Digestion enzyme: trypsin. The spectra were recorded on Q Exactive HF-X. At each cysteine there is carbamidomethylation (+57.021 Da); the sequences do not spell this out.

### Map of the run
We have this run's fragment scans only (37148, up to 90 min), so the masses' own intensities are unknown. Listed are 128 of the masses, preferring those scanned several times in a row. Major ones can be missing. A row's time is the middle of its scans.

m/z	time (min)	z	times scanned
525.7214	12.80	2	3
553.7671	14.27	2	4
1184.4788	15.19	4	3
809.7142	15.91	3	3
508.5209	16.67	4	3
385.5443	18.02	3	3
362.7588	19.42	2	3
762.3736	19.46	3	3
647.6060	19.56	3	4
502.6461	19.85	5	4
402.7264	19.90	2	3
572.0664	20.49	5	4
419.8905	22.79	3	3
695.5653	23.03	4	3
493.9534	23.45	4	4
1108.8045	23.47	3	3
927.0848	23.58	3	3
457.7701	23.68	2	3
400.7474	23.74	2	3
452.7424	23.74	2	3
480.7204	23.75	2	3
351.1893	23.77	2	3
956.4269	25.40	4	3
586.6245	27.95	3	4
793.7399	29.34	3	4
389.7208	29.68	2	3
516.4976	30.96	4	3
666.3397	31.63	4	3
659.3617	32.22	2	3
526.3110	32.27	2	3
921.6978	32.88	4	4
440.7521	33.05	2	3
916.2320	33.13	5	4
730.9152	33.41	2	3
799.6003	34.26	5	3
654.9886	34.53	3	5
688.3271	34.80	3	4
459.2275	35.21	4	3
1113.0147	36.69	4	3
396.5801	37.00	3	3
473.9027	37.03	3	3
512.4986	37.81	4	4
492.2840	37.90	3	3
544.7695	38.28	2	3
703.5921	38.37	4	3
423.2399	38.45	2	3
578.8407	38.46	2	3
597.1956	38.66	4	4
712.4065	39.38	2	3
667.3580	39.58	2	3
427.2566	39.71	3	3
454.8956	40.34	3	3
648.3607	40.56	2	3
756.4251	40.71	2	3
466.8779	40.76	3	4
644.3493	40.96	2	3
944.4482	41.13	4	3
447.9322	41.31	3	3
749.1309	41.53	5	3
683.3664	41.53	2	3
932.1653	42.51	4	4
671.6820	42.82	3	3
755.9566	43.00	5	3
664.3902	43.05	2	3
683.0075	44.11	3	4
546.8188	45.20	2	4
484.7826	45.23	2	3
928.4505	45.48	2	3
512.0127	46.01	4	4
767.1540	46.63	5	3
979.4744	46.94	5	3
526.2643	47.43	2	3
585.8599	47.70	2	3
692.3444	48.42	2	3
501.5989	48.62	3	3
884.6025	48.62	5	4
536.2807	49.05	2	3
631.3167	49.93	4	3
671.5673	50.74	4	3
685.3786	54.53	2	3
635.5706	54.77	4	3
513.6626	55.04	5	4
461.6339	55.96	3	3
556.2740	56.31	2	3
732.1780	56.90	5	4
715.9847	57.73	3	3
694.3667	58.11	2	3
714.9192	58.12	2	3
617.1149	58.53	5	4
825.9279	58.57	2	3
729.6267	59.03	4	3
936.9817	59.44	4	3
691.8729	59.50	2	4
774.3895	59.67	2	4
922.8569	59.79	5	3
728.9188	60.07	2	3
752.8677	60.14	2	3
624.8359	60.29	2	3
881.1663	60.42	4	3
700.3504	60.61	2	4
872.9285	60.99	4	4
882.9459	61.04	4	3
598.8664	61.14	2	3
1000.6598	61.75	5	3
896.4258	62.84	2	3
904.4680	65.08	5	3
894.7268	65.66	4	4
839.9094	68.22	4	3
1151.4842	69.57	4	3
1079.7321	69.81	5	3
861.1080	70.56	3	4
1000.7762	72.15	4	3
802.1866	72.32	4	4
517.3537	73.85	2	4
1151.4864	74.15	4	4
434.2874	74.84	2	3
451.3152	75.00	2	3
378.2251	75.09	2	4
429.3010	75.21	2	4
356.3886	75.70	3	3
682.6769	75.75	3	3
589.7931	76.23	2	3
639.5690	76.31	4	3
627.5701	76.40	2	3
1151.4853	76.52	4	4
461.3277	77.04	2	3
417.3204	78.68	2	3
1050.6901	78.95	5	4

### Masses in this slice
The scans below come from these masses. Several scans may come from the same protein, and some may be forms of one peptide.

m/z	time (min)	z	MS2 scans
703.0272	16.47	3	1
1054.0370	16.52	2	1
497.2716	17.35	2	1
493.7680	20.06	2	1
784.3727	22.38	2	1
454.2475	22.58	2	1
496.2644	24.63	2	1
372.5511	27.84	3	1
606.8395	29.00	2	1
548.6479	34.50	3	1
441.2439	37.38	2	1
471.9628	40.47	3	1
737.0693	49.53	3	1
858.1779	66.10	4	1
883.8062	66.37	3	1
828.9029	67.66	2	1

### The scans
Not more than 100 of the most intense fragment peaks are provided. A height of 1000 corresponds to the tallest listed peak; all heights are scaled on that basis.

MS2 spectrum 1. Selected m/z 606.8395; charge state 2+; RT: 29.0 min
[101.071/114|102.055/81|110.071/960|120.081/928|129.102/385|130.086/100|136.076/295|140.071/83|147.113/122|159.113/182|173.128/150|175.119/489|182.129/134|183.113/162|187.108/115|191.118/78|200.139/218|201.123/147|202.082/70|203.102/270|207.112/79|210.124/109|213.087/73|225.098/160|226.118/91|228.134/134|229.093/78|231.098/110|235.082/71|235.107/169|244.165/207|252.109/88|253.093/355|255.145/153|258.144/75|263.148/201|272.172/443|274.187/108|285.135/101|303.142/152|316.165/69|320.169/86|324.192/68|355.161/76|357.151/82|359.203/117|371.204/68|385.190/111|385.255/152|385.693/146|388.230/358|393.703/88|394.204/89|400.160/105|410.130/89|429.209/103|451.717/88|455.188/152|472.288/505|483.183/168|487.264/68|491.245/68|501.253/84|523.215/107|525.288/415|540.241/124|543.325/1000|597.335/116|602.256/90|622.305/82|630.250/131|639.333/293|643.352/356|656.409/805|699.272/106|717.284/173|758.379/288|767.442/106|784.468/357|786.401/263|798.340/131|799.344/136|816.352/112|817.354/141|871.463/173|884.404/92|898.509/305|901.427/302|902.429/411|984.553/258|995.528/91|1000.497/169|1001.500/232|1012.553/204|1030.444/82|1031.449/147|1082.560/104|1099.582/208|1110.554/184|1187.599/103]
Peak labels:
y1 +R 175.119
y2 +P 272.172
y3 +L 385.255
y4 +S 472.288
y5 +A 543.325
y6 +L 656.409
y7 +Q 784.468
y8 +N 898.509
y9 +N 1012.553
y10 +S 1099.582
b2 +LS 201.123
b4 +NN 429.209
y2-NH3 255.145
y7-NH3 767.442
y9-NH3 995.528
y10-NH3 1082.560
b2-H2O 183.113
b5-NH3 540.241
a2 173.128
internal NNQ 357.151
immonium Q 101.071
Sequences that fit:
#1 LSNNQLASLPR	99%
Probable co-eluting peptide: TEDHFSVVDFNHNVR [z=3] - b2 231.098, y2 274.187, y3 388.230, b4 483.183, y4 525.288, b5 630.250, y5 639.333, b6 717.284, y6 786.401, b7 816.352, y7 901.427, y8 1000.497, b9 1030.444

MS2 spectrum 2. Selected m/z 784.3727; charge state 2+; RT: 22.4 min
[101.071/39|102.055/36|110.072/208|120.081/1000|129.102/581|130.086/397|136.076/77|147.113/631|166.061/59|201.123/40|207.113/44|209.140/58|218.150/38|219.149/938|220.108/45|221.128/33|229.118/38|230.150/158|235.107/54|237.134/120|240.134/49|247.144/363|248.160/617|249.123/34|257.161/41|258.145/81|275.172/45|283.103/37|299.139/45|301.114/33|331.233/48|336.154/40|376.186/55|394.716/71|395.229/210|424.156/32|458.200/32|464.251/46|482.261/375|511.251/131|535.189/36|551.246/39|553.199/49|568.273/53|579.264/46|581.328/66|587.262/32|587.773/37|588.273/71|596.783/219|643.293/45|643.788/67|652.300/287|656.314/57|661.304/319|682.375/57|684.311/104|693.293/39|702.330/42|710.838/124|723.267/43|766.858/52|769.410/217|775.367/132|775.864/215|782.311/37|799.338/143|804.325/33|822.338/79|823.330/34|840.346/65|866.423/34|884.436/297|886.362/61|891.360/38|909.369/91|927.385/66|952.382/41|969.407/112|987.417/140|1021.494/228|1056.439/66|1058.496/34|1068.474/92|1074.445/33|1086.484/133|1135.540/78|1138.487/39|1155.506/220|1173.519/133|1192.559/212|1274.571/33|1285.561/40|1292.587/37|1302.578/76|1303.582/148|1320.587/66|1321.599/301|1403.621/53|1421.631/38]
Peak labels:
y1 +K 147.113
y2 +T 248.160
y3 +F 395.229
y4 +S 482.261
y5 +V 581.328
y6 +T 682.375
y7 +S 769.410
y8 +D 884.436
y9 +H 1021.494
y9++ 511.251
y10 +N 1135.540
y10++ 568.273
y11 +G 1192.559
y11++ 596.783
y12 +E 1321.599
y12++ 661.304
y13++ +V 710.838
b2 +FV 247.144
b3 +E 376.186
b6 +GNH 684.311
b7 +D 799.338
b8 +S 886.362
b9 +T 987.417
b10 +V 1086.484
b11 +S 1173.519
b11++ 587.262
b12 +F 1320.587
b13 +T 1421.631
y1-H2O 129.102
y1-NH3 130.086
y2-H2O 230.150
y4-H2O 464.251
y8-H2O 866.423
y11-H2O++ 587.773
y11-NH3++ 588.273
y12-H2O++ 652.300
y13-NH3++ 702.330
b7-NH3 782.311
b9-H2O 969.407
b10-H2O 1068.474
b11-H2O 1155.506
b12-H2O 1302.578
b13-H2O 1403.621
a2 219.149
a6 656.314
a10 1058.496
a12 1292.587
p-H2O++ 775.367
p-NH3++ 775.864
internal TV 201.123
internal SF-CO 207.113
internal FT-CO 221.128
internal VE 229.118
internal SF 235.107
internal FT 249.123
internal EGN-H2O 283.103
internal EGN 301.114
internal SFT 336.154
internal GNHD 424.156
immonium E 102.055
immonium H 110.072
immonium F 120.081
Sequences that fit:
#1 FVEGNHDSTVSFTK	99%

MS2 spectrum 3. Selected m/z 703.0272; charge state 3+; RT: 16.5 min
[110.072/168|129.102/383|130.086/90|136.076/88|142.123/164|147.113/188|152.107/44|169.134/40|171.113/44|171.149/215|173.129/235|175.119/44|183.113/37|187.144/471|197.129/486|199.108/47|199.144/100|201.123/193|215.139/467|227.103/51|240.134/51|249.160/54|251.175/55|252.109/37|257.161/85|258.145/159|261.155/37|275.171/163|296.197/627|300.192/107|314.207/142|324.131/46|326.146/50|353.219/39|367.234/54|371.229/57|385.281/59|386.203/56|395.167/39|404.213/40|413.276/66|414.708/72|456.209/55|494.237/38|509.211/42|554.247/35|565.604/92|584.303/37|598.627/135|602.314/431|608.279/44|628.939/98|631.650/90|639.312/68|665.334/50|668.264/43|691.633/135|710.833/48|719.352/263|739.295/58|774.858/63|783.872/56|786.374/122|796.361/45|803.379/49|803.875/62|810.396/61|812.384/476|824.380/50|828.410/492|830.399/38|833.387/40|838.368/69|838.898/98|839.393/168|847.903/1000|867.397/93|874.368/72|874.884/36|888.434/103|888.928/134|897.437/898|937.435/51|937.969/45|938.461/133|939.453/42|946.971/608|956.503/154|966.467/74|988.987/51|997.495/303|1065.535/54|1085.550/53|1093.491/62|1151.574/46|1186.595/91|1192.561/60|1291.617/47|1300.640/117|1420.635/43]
Peak labels:
y1 +K 147.113
y2 +Q 275.171
y3 +E 404.213
y5 +PT 602.314
y7 +PE 828.410
y7++ 414.708
y8 +K 956.503
y9 +E 1085.550
y10 +T 1186.595
y11 +N 1300.640
y12++ +H 719.352
y13++ +E 783.872
y14++ +G 812.384
y15++ +A 847.903
y16++ +V 897.437
y16+++ 598.627
y17++ +V 946.971
y17+++ 631.650
y18++ +T 997.495
y18+++ 665.334
b2 +IT 215.139
b3 +V 314.207
b4 +V 413.276
b11 1151.574
y1-H2O 129.102
y1-NH3 130.086
y2-H2O 257.161
y2-NH3 258.145
y3-H2O 386.203
y5-H2O 584.303
y7-H2O 810.396
y12-NH3++ 710.833
y14-H2O++ 803.379
y14-NH3++ 803.875
y15-H2O++ 838.898
y15-NH3++ 839.393
y16-H2O++ 888.434
y16-NH3++ 888.928
y17-H2O++ 937.969
y17-NH3++ 938.461
y18-NH3++ 988.987
b2-H2O 197.129
b3-H2O 296.197
a2 187.144
a4 385.281
internal VA 171.113
internal VV-CO 171.149
internal TV-CO 173.129
internal TV-H2O 183.113
internal PT 199.108
internal VV 199.144
internal TV 201.123
internal PE 227.103
internal HN 252.109
internal TVV 300.192
internal GEH 324.131
internal TVVA 371.229
internal AGEH 395.167
internal PTEQ 456.209
internal PEPTE 554.247
immonium H 110.072
Sequences that fit:
#1 ITVVAGEHNTEKPEPTEQK	99%

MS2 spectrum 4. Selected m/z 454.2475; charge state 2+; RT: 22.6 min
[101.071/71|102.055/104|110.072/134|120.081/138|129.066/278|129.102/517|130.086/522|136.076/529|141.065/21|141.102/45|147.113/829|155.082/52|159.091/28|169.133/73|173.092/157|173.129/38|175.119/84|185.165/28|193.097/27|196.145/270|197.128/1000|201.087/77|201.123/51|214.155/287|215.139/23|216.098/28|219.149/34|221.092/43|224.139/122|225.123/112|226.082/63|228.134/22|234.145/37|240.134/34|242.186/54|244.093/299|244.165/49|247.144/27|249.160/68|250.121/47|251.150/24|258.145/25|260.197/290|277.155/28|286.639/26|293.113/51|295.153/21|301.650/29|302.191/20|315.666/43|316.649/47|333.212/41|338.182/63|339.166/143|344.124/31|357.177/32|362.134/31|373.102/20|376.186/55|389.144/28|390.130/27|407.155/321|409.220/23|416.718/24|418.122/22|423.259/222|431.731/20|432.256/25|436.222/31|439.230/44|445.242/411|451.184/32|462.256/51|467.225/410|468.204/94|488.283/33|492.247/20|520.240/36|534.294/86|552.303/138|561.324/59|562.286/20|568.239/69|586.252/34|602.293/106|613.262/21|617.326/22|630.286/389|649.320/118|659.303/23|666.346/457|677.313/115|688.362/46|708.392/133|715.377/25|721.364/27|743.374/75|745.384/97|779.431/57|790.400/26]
Peak labels:
y1 +K 147.113
y2 +I 260.197
y3 +Y 423.259
y4 +E 552.303
y5 +N 666.346
y6 +I 779.431
y1-H2O 129.102
y1-NH3 130.086
y2-H2O 242.186
y4-H2O 534.294
y5-NH3 649.320
b2-H2O 224.139
b2-NH3 225.123
b3-H2O 338.182
b3-NH3 339.166
b4-H2O 467.225
b4-NH3 468.204
b5-H2O 630.286
b6-H2O 743.374
a1 101.071
a2 214.155
p-H2O++ 445.242
internal NE-CO 216.098
internal NE-H2O 226.082
internal IN 228.134
internal NE 244.093
internal YI-CO 249.160
internal YI 277.155
internal EY 293.113
internal INE 357.177
internal NEY-H2O 389.144
internal NEY 407.155
internal INEY 520.240
immonium E 102.055
immonium Y 136.076
Sequences that fit:
#1 QINEYIK	99%

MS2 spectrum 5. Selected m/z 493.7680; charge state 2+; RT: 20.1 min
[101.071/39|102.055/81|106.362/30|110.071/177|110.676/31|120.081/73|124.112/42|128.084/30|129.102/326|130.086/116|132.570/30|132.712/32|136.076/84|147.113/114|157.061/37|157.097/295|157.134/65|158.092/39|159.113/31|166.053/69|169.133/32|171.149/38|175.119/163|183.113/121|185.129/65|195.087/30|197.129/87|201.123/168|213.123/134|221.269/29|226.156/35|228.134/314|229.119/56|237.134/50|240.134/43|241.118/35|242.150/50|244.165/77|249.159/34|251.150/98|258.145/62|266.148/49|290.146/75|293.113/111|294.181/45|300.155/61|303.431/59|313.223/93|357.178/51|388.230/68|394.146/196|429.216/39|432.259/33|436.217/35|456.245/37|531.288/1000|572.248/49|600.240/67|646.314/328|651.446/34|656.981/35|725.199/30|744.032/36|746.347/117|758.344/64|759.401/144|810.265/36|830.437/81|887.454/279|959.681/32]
Peak labels:
y1 +R 175.119
y5 531.288
y5++ 266.148
y6 +D 646.314
y7 +L 759.401
y8 +A 830.437
y9 +G 887.454
b2 +VG 157.097
b3 +A 228.134
b5 +LD 456.245
y1-NH3 158.092
a2 129.102
internal AL-CO 157.134
internal AL 185.129
internal LD-CO 201.123
internal LD 229.119
internal GAL 242.150
internal ALD 300.155
internal GALD 357.178
Sequences that fit:
#1 VGALDPTASR	99%

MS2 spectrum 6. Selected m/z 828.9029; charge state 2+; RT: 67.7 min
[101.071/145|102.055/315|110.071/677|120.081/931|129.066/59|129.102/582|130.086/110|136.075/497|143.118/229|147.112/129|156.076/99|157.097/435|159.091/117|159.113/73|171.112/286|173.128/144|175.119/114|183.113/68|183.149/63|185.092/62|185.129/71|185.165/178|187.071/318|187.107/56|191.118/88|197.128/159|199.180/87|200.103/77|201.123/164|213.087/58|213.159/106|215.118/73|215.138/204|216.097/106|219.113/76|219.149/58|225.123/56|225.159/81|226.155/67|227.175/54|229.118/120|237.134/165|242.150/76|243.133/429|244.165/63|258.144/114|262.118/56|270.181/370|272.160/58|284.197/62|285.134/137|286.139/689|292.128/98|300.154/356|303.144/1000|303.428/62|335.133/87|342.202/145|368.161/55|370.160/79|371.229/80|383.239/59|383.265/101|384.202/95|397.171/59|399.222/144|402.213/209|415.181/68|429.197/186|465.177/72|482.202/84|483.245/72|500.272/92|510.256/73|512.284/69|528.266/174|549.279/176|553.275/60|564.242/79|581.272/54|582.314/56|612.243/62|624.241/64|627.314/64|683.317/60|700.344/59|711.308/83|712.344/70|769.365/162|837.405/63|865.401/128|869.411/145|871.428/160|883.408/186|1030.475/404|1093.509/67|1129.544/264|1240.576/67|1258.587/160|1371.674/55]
Peak labels:
y2 +HF 303.144
y3 +V 402.213
y4 +F 549.279
y5 +Y 712.344
y6 +G 769.365
y7 +N 883.408
y8 +F 1030.475
y9 +V 1129.544
y10 +E 1258.587
y11 +L 1371.674
b2 +VG 157.097
b3 +E 286.139
b4 +L 399.222
b5 +E 528.266
y2-H2O 285.134
y3-H2O 384.202
y10-H2O 1240.576
b5-H2O 510.256
a2 129.102
a3 258.144
a4 371.229
a5 500.272
internal GE 187.071
internal EV-CO 201.123
internal EL-CO 215.138
internal EL-H2O 225.123
internal EV 229.118
internal VH 237.134
internal EL 243.133
internal FN 262.118
internal GEL 300.154
internal NGY 335.133
internal LEV 342.202
internal GYF 368.161
internal GELE 429.197
internal FNGY 482.202
immonium E 102.055
immonium H 110.071
immonium F 120.081
immonium Y 136.075
Sequences that fit:
#1 VGELEVFNGYFVHF	99%

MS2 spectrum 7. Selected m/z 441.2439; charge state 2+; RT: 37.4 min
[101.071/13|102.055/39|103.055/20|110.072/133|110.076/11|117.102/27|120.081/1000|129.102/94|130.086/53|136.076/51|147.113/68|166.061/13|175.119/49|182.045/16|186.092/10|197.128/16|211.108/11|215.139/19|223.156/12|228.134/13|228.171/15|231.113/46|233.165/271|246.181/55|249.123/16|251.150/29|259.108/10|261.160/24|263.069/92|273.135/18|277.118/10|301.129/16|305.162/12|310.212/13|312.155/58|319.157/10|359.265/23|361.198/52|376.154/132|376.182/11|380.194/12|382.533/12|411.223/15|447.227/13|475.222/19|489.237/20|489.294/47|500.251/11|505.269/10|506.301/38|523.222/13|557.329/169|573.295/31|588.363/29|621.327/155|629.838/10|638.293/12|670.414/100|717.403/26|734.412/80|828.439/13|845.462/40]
Peak labels:
y1 +K 147.113
y2 +V 246.181
y3 +L 359.265
y4 +M(ox) 506.301
y5 +D 621.327
y6 +L 734.412
b2 +FL 261.160
b4 +DM(ox) 523.222
y1-H2O 129.102
y1-NH3 130.086
y2-H2O 228.171
y5-CH4SO 557.329
y6-CH4SO 670.414
a2 233.165
internal DM(ox) 263.069
internal LDM(ox) 376.154
internal DM(ox)LV 475.222
internal LDM(ox)L 489.237
immonium F 120.081
Sequences that fit:
#1 FLDM(ox)LVK	99%
Probable co-eluting peptide: VQFELHYQEVKWR [z=4] - y1 175.119, b2 228.134, y2 361.198, y3 489.294, y4 588.363, y5 717.403, y6 845.462

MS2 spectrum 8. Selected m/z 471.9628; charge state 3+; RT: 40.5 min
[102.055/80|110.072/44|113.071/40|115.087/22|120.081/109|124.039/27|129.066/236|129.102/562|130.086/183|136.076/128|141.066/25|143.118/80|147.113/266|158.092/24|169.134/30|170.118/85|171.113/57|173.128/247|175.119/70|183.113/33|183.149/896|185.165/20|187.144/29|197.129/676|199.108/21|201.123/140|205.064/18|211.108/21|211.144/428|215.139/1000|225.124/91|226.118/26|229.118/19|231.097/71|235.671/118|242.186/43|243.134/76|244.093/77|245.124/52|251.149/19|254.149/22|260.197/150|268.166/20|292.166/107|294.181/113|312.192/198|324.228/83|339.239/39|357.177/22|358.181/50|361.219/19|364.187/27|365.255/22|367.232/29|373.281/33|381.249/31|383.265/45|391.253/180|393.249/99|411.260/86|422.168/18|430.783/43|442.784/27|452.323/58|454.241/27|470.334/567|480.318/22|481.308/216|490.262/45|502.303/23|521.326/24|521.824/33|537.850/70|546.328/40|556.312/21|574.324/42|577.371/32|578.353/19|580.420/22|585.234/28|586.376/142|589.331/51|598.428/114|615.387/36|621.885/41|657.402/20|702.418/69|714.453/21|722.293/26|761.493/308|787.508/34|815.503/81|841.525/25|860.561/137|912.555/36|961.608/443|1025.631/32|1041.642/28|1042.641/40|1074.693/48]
Peak labels:
y1 +K 147.113
y2 +I 260.197
y3 +I 373.281
y3++ 187.144
y4 +P 470.334
y4++ 235.671
y5 +K 598.428
y6 +Y 761.493
y6++ 381.249
y7 +V 860.561
y7++ 430.783
y8 +T 961.608
y8++ 481.308
y9 +I 1074.693
y9++ 537.850
y10++ +P 586.376
y10+++ 391.253
b2 +EI 243.134
y1-H2O 129.102
y1-NH3 130.086
y2-H2O 242.186
y4-H2O 452.323
y10-H2O++ 577.371
b2-H2O 225.124
a1 102.055
a2 215.139
a3 312.192
internal TV-CO 173.128
internal TV-H2O 183.113
internal IP-CO 183.149
internal TV 201.123
internal IP 211.144
internal YK 292.166
internal IPI 324.228
internal KPI 339.239
internal TVY 364.187
internal PITV 411.260
internal YKPI 502.303
internal PITVY 574.324
internal PITVYK 702.418
immonium Y 136.076
Sequences that fit:
#1 EIPITVYKPIIK	99%

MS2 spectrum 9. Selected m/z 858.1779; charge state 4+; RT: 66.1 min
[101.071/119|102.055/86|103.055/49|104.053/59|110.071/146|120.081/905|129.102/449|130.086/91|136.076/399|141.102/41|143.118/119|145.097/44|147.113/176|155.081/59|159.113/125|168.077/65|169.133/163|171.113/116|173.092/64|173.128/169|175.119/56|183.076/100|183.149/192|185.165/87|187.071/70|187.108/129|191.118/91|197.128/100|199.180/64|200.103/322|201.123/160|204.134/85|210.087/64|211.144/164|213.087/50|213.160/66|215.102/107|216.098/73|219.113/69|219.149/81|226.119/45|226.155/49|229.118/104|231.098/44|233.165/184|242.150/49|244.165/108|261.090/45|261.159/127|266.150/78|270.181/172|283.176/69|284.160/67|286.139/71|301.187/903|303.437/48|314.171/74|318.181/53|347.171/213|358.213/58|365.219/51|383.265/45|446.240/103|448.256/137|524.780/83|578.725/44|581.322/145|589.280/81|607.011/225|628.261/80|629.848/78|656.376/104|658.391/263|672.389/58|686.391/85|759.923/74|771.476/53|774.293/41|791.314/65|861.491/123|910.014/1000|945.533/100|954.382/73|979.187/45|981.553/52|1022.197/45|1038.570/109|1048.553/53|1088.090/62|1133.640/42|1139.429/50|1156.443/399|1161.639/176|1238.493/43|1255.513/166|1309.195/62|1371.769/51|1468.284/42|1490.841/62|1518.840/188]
Peak labels:
y1 +K 147.113
y2 +G 204.134
y3 +P 301.187
y4 +F 448.256
y6 +PL 658.391
y7 +L 771.476
y18++ 861.491
y19++ +P 910.014
y19+++ 607.011
y20++ +A 945.533
y22++ +DA 1038.570
y23++ +V 1088.090
b2 +IF 261.159
b3 +G 318.181
b7 791.314
b8 +Y 954.382
b10 +SD 1156.443
b11 +V 1255.513
y1-H2O 129.102
y1-NH3 130.086
y2-NH3 187.108
y3-H2O 283.176
y3-NH3 284.160
b7-NH3 774.293
b11-NH3 1238.493
a2 233.165
internal PG 155.081
internal LP-CO 183.149
internal VL-CO 185.165
internal GE 187.071
internal AGA 200.103
internal LP 211.144
internal VL 213.160
internal DV 215.102
internal AGS 216.098
internal PGA 226.119
internal APP 266.150
internal VDA 286.139
internal DVV 314.171
internal PLF 358.213
immonium E 102.055
immonium F 120.081
immonium Y 136.076
Sequences that fit:
#1 IFGEDDNYSDVVDAAPPTRPGAGAGSVLPLFPGK	90%

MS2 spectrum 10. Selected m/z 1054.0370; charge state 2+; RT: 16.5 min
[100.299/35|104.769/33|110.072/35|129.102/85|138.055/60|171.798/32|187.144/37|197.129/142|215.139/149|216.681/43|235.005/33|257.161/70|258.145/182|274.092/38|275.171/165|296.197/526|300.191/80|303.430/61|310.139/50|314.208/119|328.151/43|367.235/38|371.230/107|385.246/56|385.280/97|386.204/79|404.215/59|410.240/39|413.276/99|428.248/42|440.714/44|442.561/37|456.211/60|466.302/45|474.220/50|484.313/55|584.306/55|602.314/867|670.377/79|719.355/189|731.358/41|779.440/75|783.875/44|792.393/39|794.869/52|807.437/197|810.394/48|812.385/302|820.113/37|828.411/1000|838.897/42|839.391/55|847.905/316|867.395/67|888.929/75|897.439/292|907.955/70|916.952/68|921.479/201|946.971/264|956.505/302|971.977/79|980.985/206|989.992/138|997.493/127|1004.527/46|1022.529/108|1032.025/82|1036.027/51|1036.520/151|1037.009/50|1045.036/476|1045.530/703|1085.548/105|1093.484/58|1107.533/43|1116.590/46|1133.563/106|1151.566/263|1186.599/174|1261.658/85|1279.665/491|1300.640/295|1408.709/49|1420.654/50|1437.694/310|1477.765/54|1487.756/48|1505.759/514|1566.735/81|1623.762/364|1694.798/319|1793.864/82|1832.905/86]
The same neutral mass as scan 3, in a different charge state and at about the same time. Recurring here: that scan's y11, y12++, y13++, y14++, y15++, y16++, y17++ and y18++.
Peak labels:
y2 +QK 275.171
y3 +E 404.215
y5 +PT 602.314
y6 +E 731.358
y7 +P 828.411
y8 +K 956.505
y9 +E 1085.548
y10 +T 1186.599
y11 +N 1300.640
y12 +H 1437.694
y12++ 719.355
y13 +E 1566.735
y13++ 783.875
y14 +G 1623.762
y14++ 812.385
y15 +A 1694.798
y15++ 847.905
y16 +V 1793.864
y16++ 897.439
y17++ +V 946.971
y18++ +T 997.493
b2 +IT 215.139
b3 +V 314.208
b4 +V 413.276
b5 +A 484.313
b7 +GE 670.377
b8 +H 807.437
b9 +N 921.479
b10 +T 1022.529
b11 +E 1151.566
b12 +K 1279.665
b14 +PE 1505.759
b17 +PTE 1832.905
b17++ 916.952
b18++ +Q 980.985
y1-H2O 129.102
y2-H2O 257.161
y2-NH3 258.145
y3-H2O 386.204
y5-H2O 584.306
y7-H2O 810.394
y15-H2O++ 838.897
y15-NH3++ 839.391
y16-NH3++ 888.929
b2-H2O 197.129
b3-H2O 296.197
b5-H2O 466.302
b11-H2O 1133.563
b12-H2O 1261.658
b14-H2O 1487.756
b17-H2O++ 907.955
b18-H2O++ 971.977
a2 187.144
a4 385.280
a8 779.440
a14 1477.765
p-H2O++ 1045.036
p-NH3++ 1045.530
internal TVV 300.191
internal EPT-H2O 310.139
internal EPT 328.151
internal TVVA 371.230
internal PTEQ 456.211
immonium H 110.072
Sequences that fit:
#1 ITVVAGEHNTEKPEPTEQK	99%

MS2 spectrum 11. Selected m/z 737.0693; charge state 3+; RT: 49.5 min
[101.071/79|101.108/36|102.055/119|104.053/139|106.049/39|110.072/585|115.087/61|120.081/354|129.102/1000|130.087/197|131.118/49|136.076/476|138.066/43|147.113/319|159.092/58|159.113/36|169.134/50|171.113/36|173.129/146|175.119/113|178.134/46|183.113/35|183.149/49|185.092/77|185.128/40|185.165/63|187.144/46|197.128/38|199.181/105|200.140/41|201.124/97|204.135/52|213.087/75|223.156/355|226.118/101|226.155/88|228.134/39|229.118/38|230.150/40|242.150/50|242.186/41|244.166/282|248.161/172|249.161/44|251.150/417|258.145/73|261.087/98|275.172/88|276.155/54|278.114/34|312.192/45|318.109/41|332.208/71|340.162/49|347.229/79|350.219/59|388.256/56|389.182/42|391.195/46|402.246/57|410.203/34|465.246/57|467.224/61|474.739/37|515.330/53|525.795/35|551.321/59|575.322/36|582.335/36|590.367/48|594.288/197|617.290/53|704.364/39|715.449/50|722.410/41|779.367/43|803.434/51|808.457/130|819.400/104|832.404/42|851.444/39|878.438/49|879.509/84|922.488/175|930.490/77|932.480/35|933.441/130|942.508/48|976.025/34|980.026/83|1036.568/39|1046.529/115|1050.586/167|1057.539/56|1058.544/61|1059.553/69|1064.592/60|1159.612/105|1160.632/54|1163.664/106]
Peak labels:
y1 +R 175.119
y3 +QV 402.246
y6 +STN 704.364
y7 +D 819.400
y7++ 410.203
y8 +N 933.441
y8++ 467.224
y9 +L 1046.529
y10 +L 1159.612
b2 +VP 197.128
b9 1050.586
b9++ 525.795
b10 +L 1163.664
b10++ 582.335
a2 169.134
immonium Q 101.071
immonium E 102.055
immonium H 110.072
immonium F 120.081
Sequences that fit:
#1 VPHFEILLTLLNDSTNQVR	90%

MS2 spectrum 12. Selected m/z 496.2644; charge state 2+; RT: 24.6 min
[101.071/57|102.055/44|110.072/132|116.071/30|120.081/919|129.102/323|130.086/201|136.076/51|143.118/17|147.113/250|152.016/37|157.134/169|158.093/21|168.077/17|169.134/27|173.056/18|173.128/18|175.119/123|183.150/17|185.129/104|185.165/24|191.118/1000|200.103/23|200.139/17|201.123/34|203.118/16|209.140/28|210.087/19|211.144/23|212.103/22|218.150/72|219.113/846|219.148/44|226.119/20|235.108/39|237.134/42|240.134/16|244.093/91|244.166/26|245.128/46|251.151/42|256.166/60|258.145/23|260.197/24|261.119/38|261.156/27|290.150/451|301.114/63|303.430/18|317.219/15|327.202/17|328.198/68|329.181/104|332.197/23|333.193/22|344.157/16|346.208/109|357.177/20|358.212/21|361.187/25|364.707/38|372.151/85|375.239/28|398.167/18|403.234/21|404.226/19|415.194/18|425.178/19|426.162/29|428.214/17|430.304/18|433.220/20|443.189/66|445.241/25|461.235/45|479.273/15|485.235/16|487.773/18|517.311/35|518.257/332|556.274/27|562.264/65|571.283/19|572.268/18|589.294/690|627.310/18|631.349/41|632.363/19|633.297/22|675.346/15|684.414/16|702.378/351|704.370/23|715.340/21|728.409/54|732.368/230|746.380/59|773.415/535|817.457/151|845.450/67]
Peak labels:
y1 +K 147.113
y2 +A 218.150
y3 +Q 346.208
y4 +D 461.235
y5 +G 518.257
y6 +A 589.294
y7 +L 702.378
y8 +A 773.415
b2 +AF 219.113
b3 +A 290.150
b4 +L 403.234
y1-H2O 129.102
y1-NH3 130.086
y2-H2O 200.139
y2-NH3 201.123
y3-H2O 328.198
y3-NH3 329.181
y6-H2O 571.283
y6-NH3 572.268
a2 191.118
a4 375.239
internal AL-CO 157.134
internal GD 173.056
internal AL 185.129
internal QA 200.103
internal DQ 244.093
internal ALA 256.166
internal GDQ 301.114
internal FAL 332.197
internal LAGD 357.177
internal AGDQ 372.151
immonium Q 101.071
immonium F 120.081
Sequences that fit:
#1 AFALAGDQAK	99%

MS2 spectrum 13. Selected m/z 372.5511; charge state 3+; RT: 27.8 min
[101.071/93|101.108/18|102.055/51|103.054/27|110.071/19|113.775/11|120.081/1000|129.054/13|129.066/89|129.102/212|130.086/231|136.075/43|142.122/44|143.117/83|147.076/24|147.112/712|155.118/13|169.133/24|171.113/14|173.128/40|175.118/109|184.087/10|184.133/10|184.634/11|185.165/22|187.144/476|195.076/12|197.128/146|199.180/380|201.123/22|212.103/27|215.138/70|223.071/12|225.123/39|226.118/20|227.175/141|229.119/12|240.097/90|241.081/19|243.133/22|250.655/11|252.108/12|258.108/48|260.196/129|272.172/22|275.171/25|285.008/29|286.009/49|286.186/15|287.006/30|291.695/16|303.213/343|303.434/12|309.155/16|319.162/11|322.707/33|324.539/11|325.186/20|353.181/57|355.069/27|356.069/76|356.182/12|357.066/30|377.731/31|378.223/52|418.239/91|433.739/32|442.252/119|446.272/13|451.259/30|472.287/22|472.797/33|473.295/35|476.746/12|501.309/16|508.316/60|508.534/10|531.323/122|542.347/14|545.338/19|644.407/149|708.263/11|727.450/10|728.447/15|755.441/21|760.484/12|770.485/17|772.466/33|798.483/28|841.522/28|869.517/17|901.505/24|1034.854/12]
Peak labels:
y1 +R 175.118
y2 +K 303.213
y3 +D 418.239
y4 +L 531.323
y5 +L 644.407
y5++ 322.707
y6 +Q 772.466
y7 +E 901.505
y7++ 451.259
b2 +TI 215.138
y2-NH3 286.186
y6-NH3 755.441
y6-H2O++ 377.731
y6-NH3++ 378.223
y7-H2O++ 442.252
b2-H2O 197.128
a2 187.144
immonium Q 101.071
immonium K 101.108
immonium E 102.055
Sequences that fit:
#1 TIEQLLDKR	99%

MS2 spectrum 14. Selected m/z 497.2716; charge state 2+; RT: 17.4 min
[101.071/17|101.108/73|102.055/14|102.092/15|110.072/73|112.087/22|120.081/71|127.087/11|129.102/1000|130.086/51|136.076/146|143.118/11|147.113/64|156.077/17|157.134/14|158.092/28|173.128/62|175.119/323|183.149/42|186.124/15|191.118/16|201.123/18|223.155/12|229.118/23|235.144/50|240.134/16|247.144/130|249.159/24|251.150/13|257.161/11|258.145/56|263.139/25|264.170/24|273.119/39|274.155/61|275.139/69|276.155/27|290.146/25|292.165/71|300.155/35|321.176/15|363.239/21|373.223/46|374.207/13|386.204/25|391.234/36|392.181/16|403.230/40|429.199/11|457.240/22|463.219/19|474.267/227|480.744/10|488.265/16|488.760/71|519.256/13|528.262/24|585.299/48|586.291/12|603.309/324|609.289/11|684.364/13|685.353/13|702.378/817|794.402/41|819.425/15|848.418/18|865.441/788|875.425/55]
Peak labels:
y1 +R 175.119
y2 +D 290.146
y3 +L 403.230
y4 +A 474.267
y5 +E 603.309
y6 +V 702.378
y7 +Y 865.441
b2 +KY 292.165
b3 +V 391.234
b7 819.425
y1-NH3 158.092
y2-NH3 273.119
y3-NH3 386.204
y4-NH3 457.240
y5-H2O 585.299
y6-H2O 684.364
y6-NH3 685.353
y7-NH3 848.418
b2-H2O 274.155
b2-NH3 275.139
b3-H2O 373.223
b3-NH3 374.207
a1 101.108
a2 264.170
a3 363.239
p-H2O++ 488.265
p-NH3++ 488.760
internal VE-CO 201.123
internal VE 229.118
internal YV-CO 235.144
internal YV 263.139
internal VEA 300.155
internal YVE 392.181
internal EALD 429.199
internal YVEA 463.219
immonium E 102.055
immonium R-NH3 112.087
immonium Y 136.076
Sequences that fit:
#1 KYVEALDR	99%

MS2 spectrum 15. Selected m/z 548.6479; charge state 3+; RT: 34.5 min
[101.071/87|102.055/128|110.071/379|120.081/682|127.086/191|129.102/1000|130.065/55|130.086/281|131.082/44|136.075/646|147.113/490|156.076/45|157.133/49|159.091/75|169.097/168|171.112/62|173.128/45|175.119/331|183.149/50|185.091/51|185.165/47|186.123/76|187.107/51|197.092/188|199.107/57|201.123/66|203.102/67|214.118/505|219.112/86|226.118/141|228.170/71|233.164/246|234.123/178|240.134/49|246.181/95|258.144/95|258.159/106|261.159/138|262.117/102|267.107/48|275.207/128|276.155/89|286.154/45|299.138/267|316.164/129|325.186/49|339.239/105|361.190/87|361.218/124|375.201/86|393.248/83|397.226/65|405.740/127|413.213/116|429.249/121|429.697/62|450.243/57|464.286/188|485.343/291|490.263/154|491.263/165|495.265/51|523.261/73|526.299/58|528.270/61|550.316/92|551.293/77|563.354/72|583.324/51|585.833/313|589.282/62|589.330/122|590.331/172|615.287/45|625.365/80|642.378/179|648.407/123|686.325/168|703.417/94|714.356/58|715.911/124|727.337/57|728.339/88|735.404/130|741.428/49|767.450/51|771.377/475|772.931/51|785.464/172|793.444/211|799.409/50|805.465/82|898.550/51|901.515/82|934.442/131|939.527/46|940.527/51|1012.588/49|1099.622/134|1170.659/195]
Peak labels:
y1 +K 147.113
y2 +K 275.207
y4 +PL 485.343
y5 +Y 648.407
y6 +H 785.464
y7 +L 898.550
y8 +N 1012.588
y9 +S 1099.622
y9++ 550.316
y10 +A 1170.659
y10++ 585.833
y11++ +L 642.378
y12++ +F 715.911
y13++ +N 772.931
b2 +VN 214.118
b3 +F 361.190
y1-H2O 129.102
y1-NH3 130.086
b2-NH3 197.092
a2 186.123
internal PLK 339.239
internal NFL 375.201
immonium H 110.071
immonium F 120.081
immonium Y 136.075
Sequences that fit:
#1 VNFLASNLHYPLKK	99%

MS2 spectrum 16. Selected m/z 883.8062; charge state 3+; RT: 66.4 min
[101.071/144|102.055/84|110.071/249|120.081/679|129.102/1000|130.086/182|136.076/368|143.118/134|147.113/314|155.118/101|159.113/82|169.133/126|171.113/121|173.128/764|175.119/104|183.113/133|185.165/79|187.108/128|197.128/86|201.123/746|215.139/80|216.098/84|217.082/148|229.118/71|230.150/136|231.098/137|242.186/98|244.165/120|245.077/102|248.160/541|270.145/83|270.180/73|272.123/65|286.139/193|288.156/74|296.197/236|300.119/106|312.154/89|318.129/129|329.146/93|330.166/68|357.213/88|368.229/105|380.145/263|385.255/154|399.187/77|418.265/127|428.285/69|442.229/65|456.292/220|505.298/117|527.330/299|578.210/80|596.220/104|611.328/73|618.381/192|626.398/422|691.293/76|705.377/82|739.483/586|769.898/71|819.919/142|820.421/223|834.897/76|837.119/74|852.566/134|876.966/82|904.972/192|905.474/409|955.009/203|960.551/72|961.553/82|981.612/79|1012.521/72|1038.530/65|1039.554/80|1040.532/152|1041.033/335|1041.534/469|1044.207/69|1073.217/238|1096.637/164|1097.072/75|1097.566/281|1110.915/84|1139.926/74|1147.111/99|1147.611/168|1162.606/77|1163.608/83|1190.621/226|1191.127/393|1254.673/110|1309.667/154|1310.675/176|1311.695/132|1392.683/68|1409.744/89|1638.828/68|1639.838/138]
Peak labels:
y1 +R 175.119
y3 +PL 385.255
y4 +A 456.292
y5 +A 527.330
y6 +V 626.398
y7 +I 739.483
y8 +I 852.566
y9 +E 981.612
y10 +D 1096.637
b6 611.328
b10 1039.554
b16++ 834.897
y3-NH3 368.229
internal GVL 270.180
internal DGL 286.139
immonium E 102.055
immonium H 110.071
immonium F 120.081
Sequences that fit:
#1 FGGVLHLSDLDNDGLDEIIVAAPLR	90%
Probable co-eluting peptide: LSISETYDLKSVLGDVGITEVFSDRADLSGITK [z=4] - y1 147.113, b2 201.123, y2 248.160, y4 418.265, y5 505.298, y6 618.381, y9 960.551, y11 1162.606, y12 1309.667, y15 1638.828

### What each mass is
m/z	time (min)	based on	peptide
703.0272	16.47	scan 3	ITVVAGEHNTEKPEPTEQK
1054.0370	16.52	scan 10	ITVVAGEHNTEKPEPTEQK
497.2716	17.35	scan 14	KYVEALDR
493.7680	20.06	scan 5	VGALDPTASR
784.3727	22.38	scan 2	FVEGNHDSTVSFTK
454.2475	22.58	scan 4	QINEYIK
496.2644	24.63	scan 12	AFALAGDQAK
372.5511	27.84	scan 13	TIEQLLDKR
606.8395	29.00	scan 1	LSNNQLASLPR
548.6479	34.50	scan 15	VNFLASNLHYPLKK
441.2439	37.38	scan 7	FLDM(ox)LVK
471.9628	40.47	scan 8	EIPITVYKPIIK
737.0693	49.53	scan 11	VPHFEILLTLLNDSTNQVR
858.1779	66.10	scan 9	IFGEDDNYSDVVDAAPPTRPGAGAGSVLPLFPGK
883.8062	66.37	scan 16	FGGVLHLSDLDNDGLDEIIVAAPLR
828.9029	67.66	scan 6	VGELEVFNGYFVHF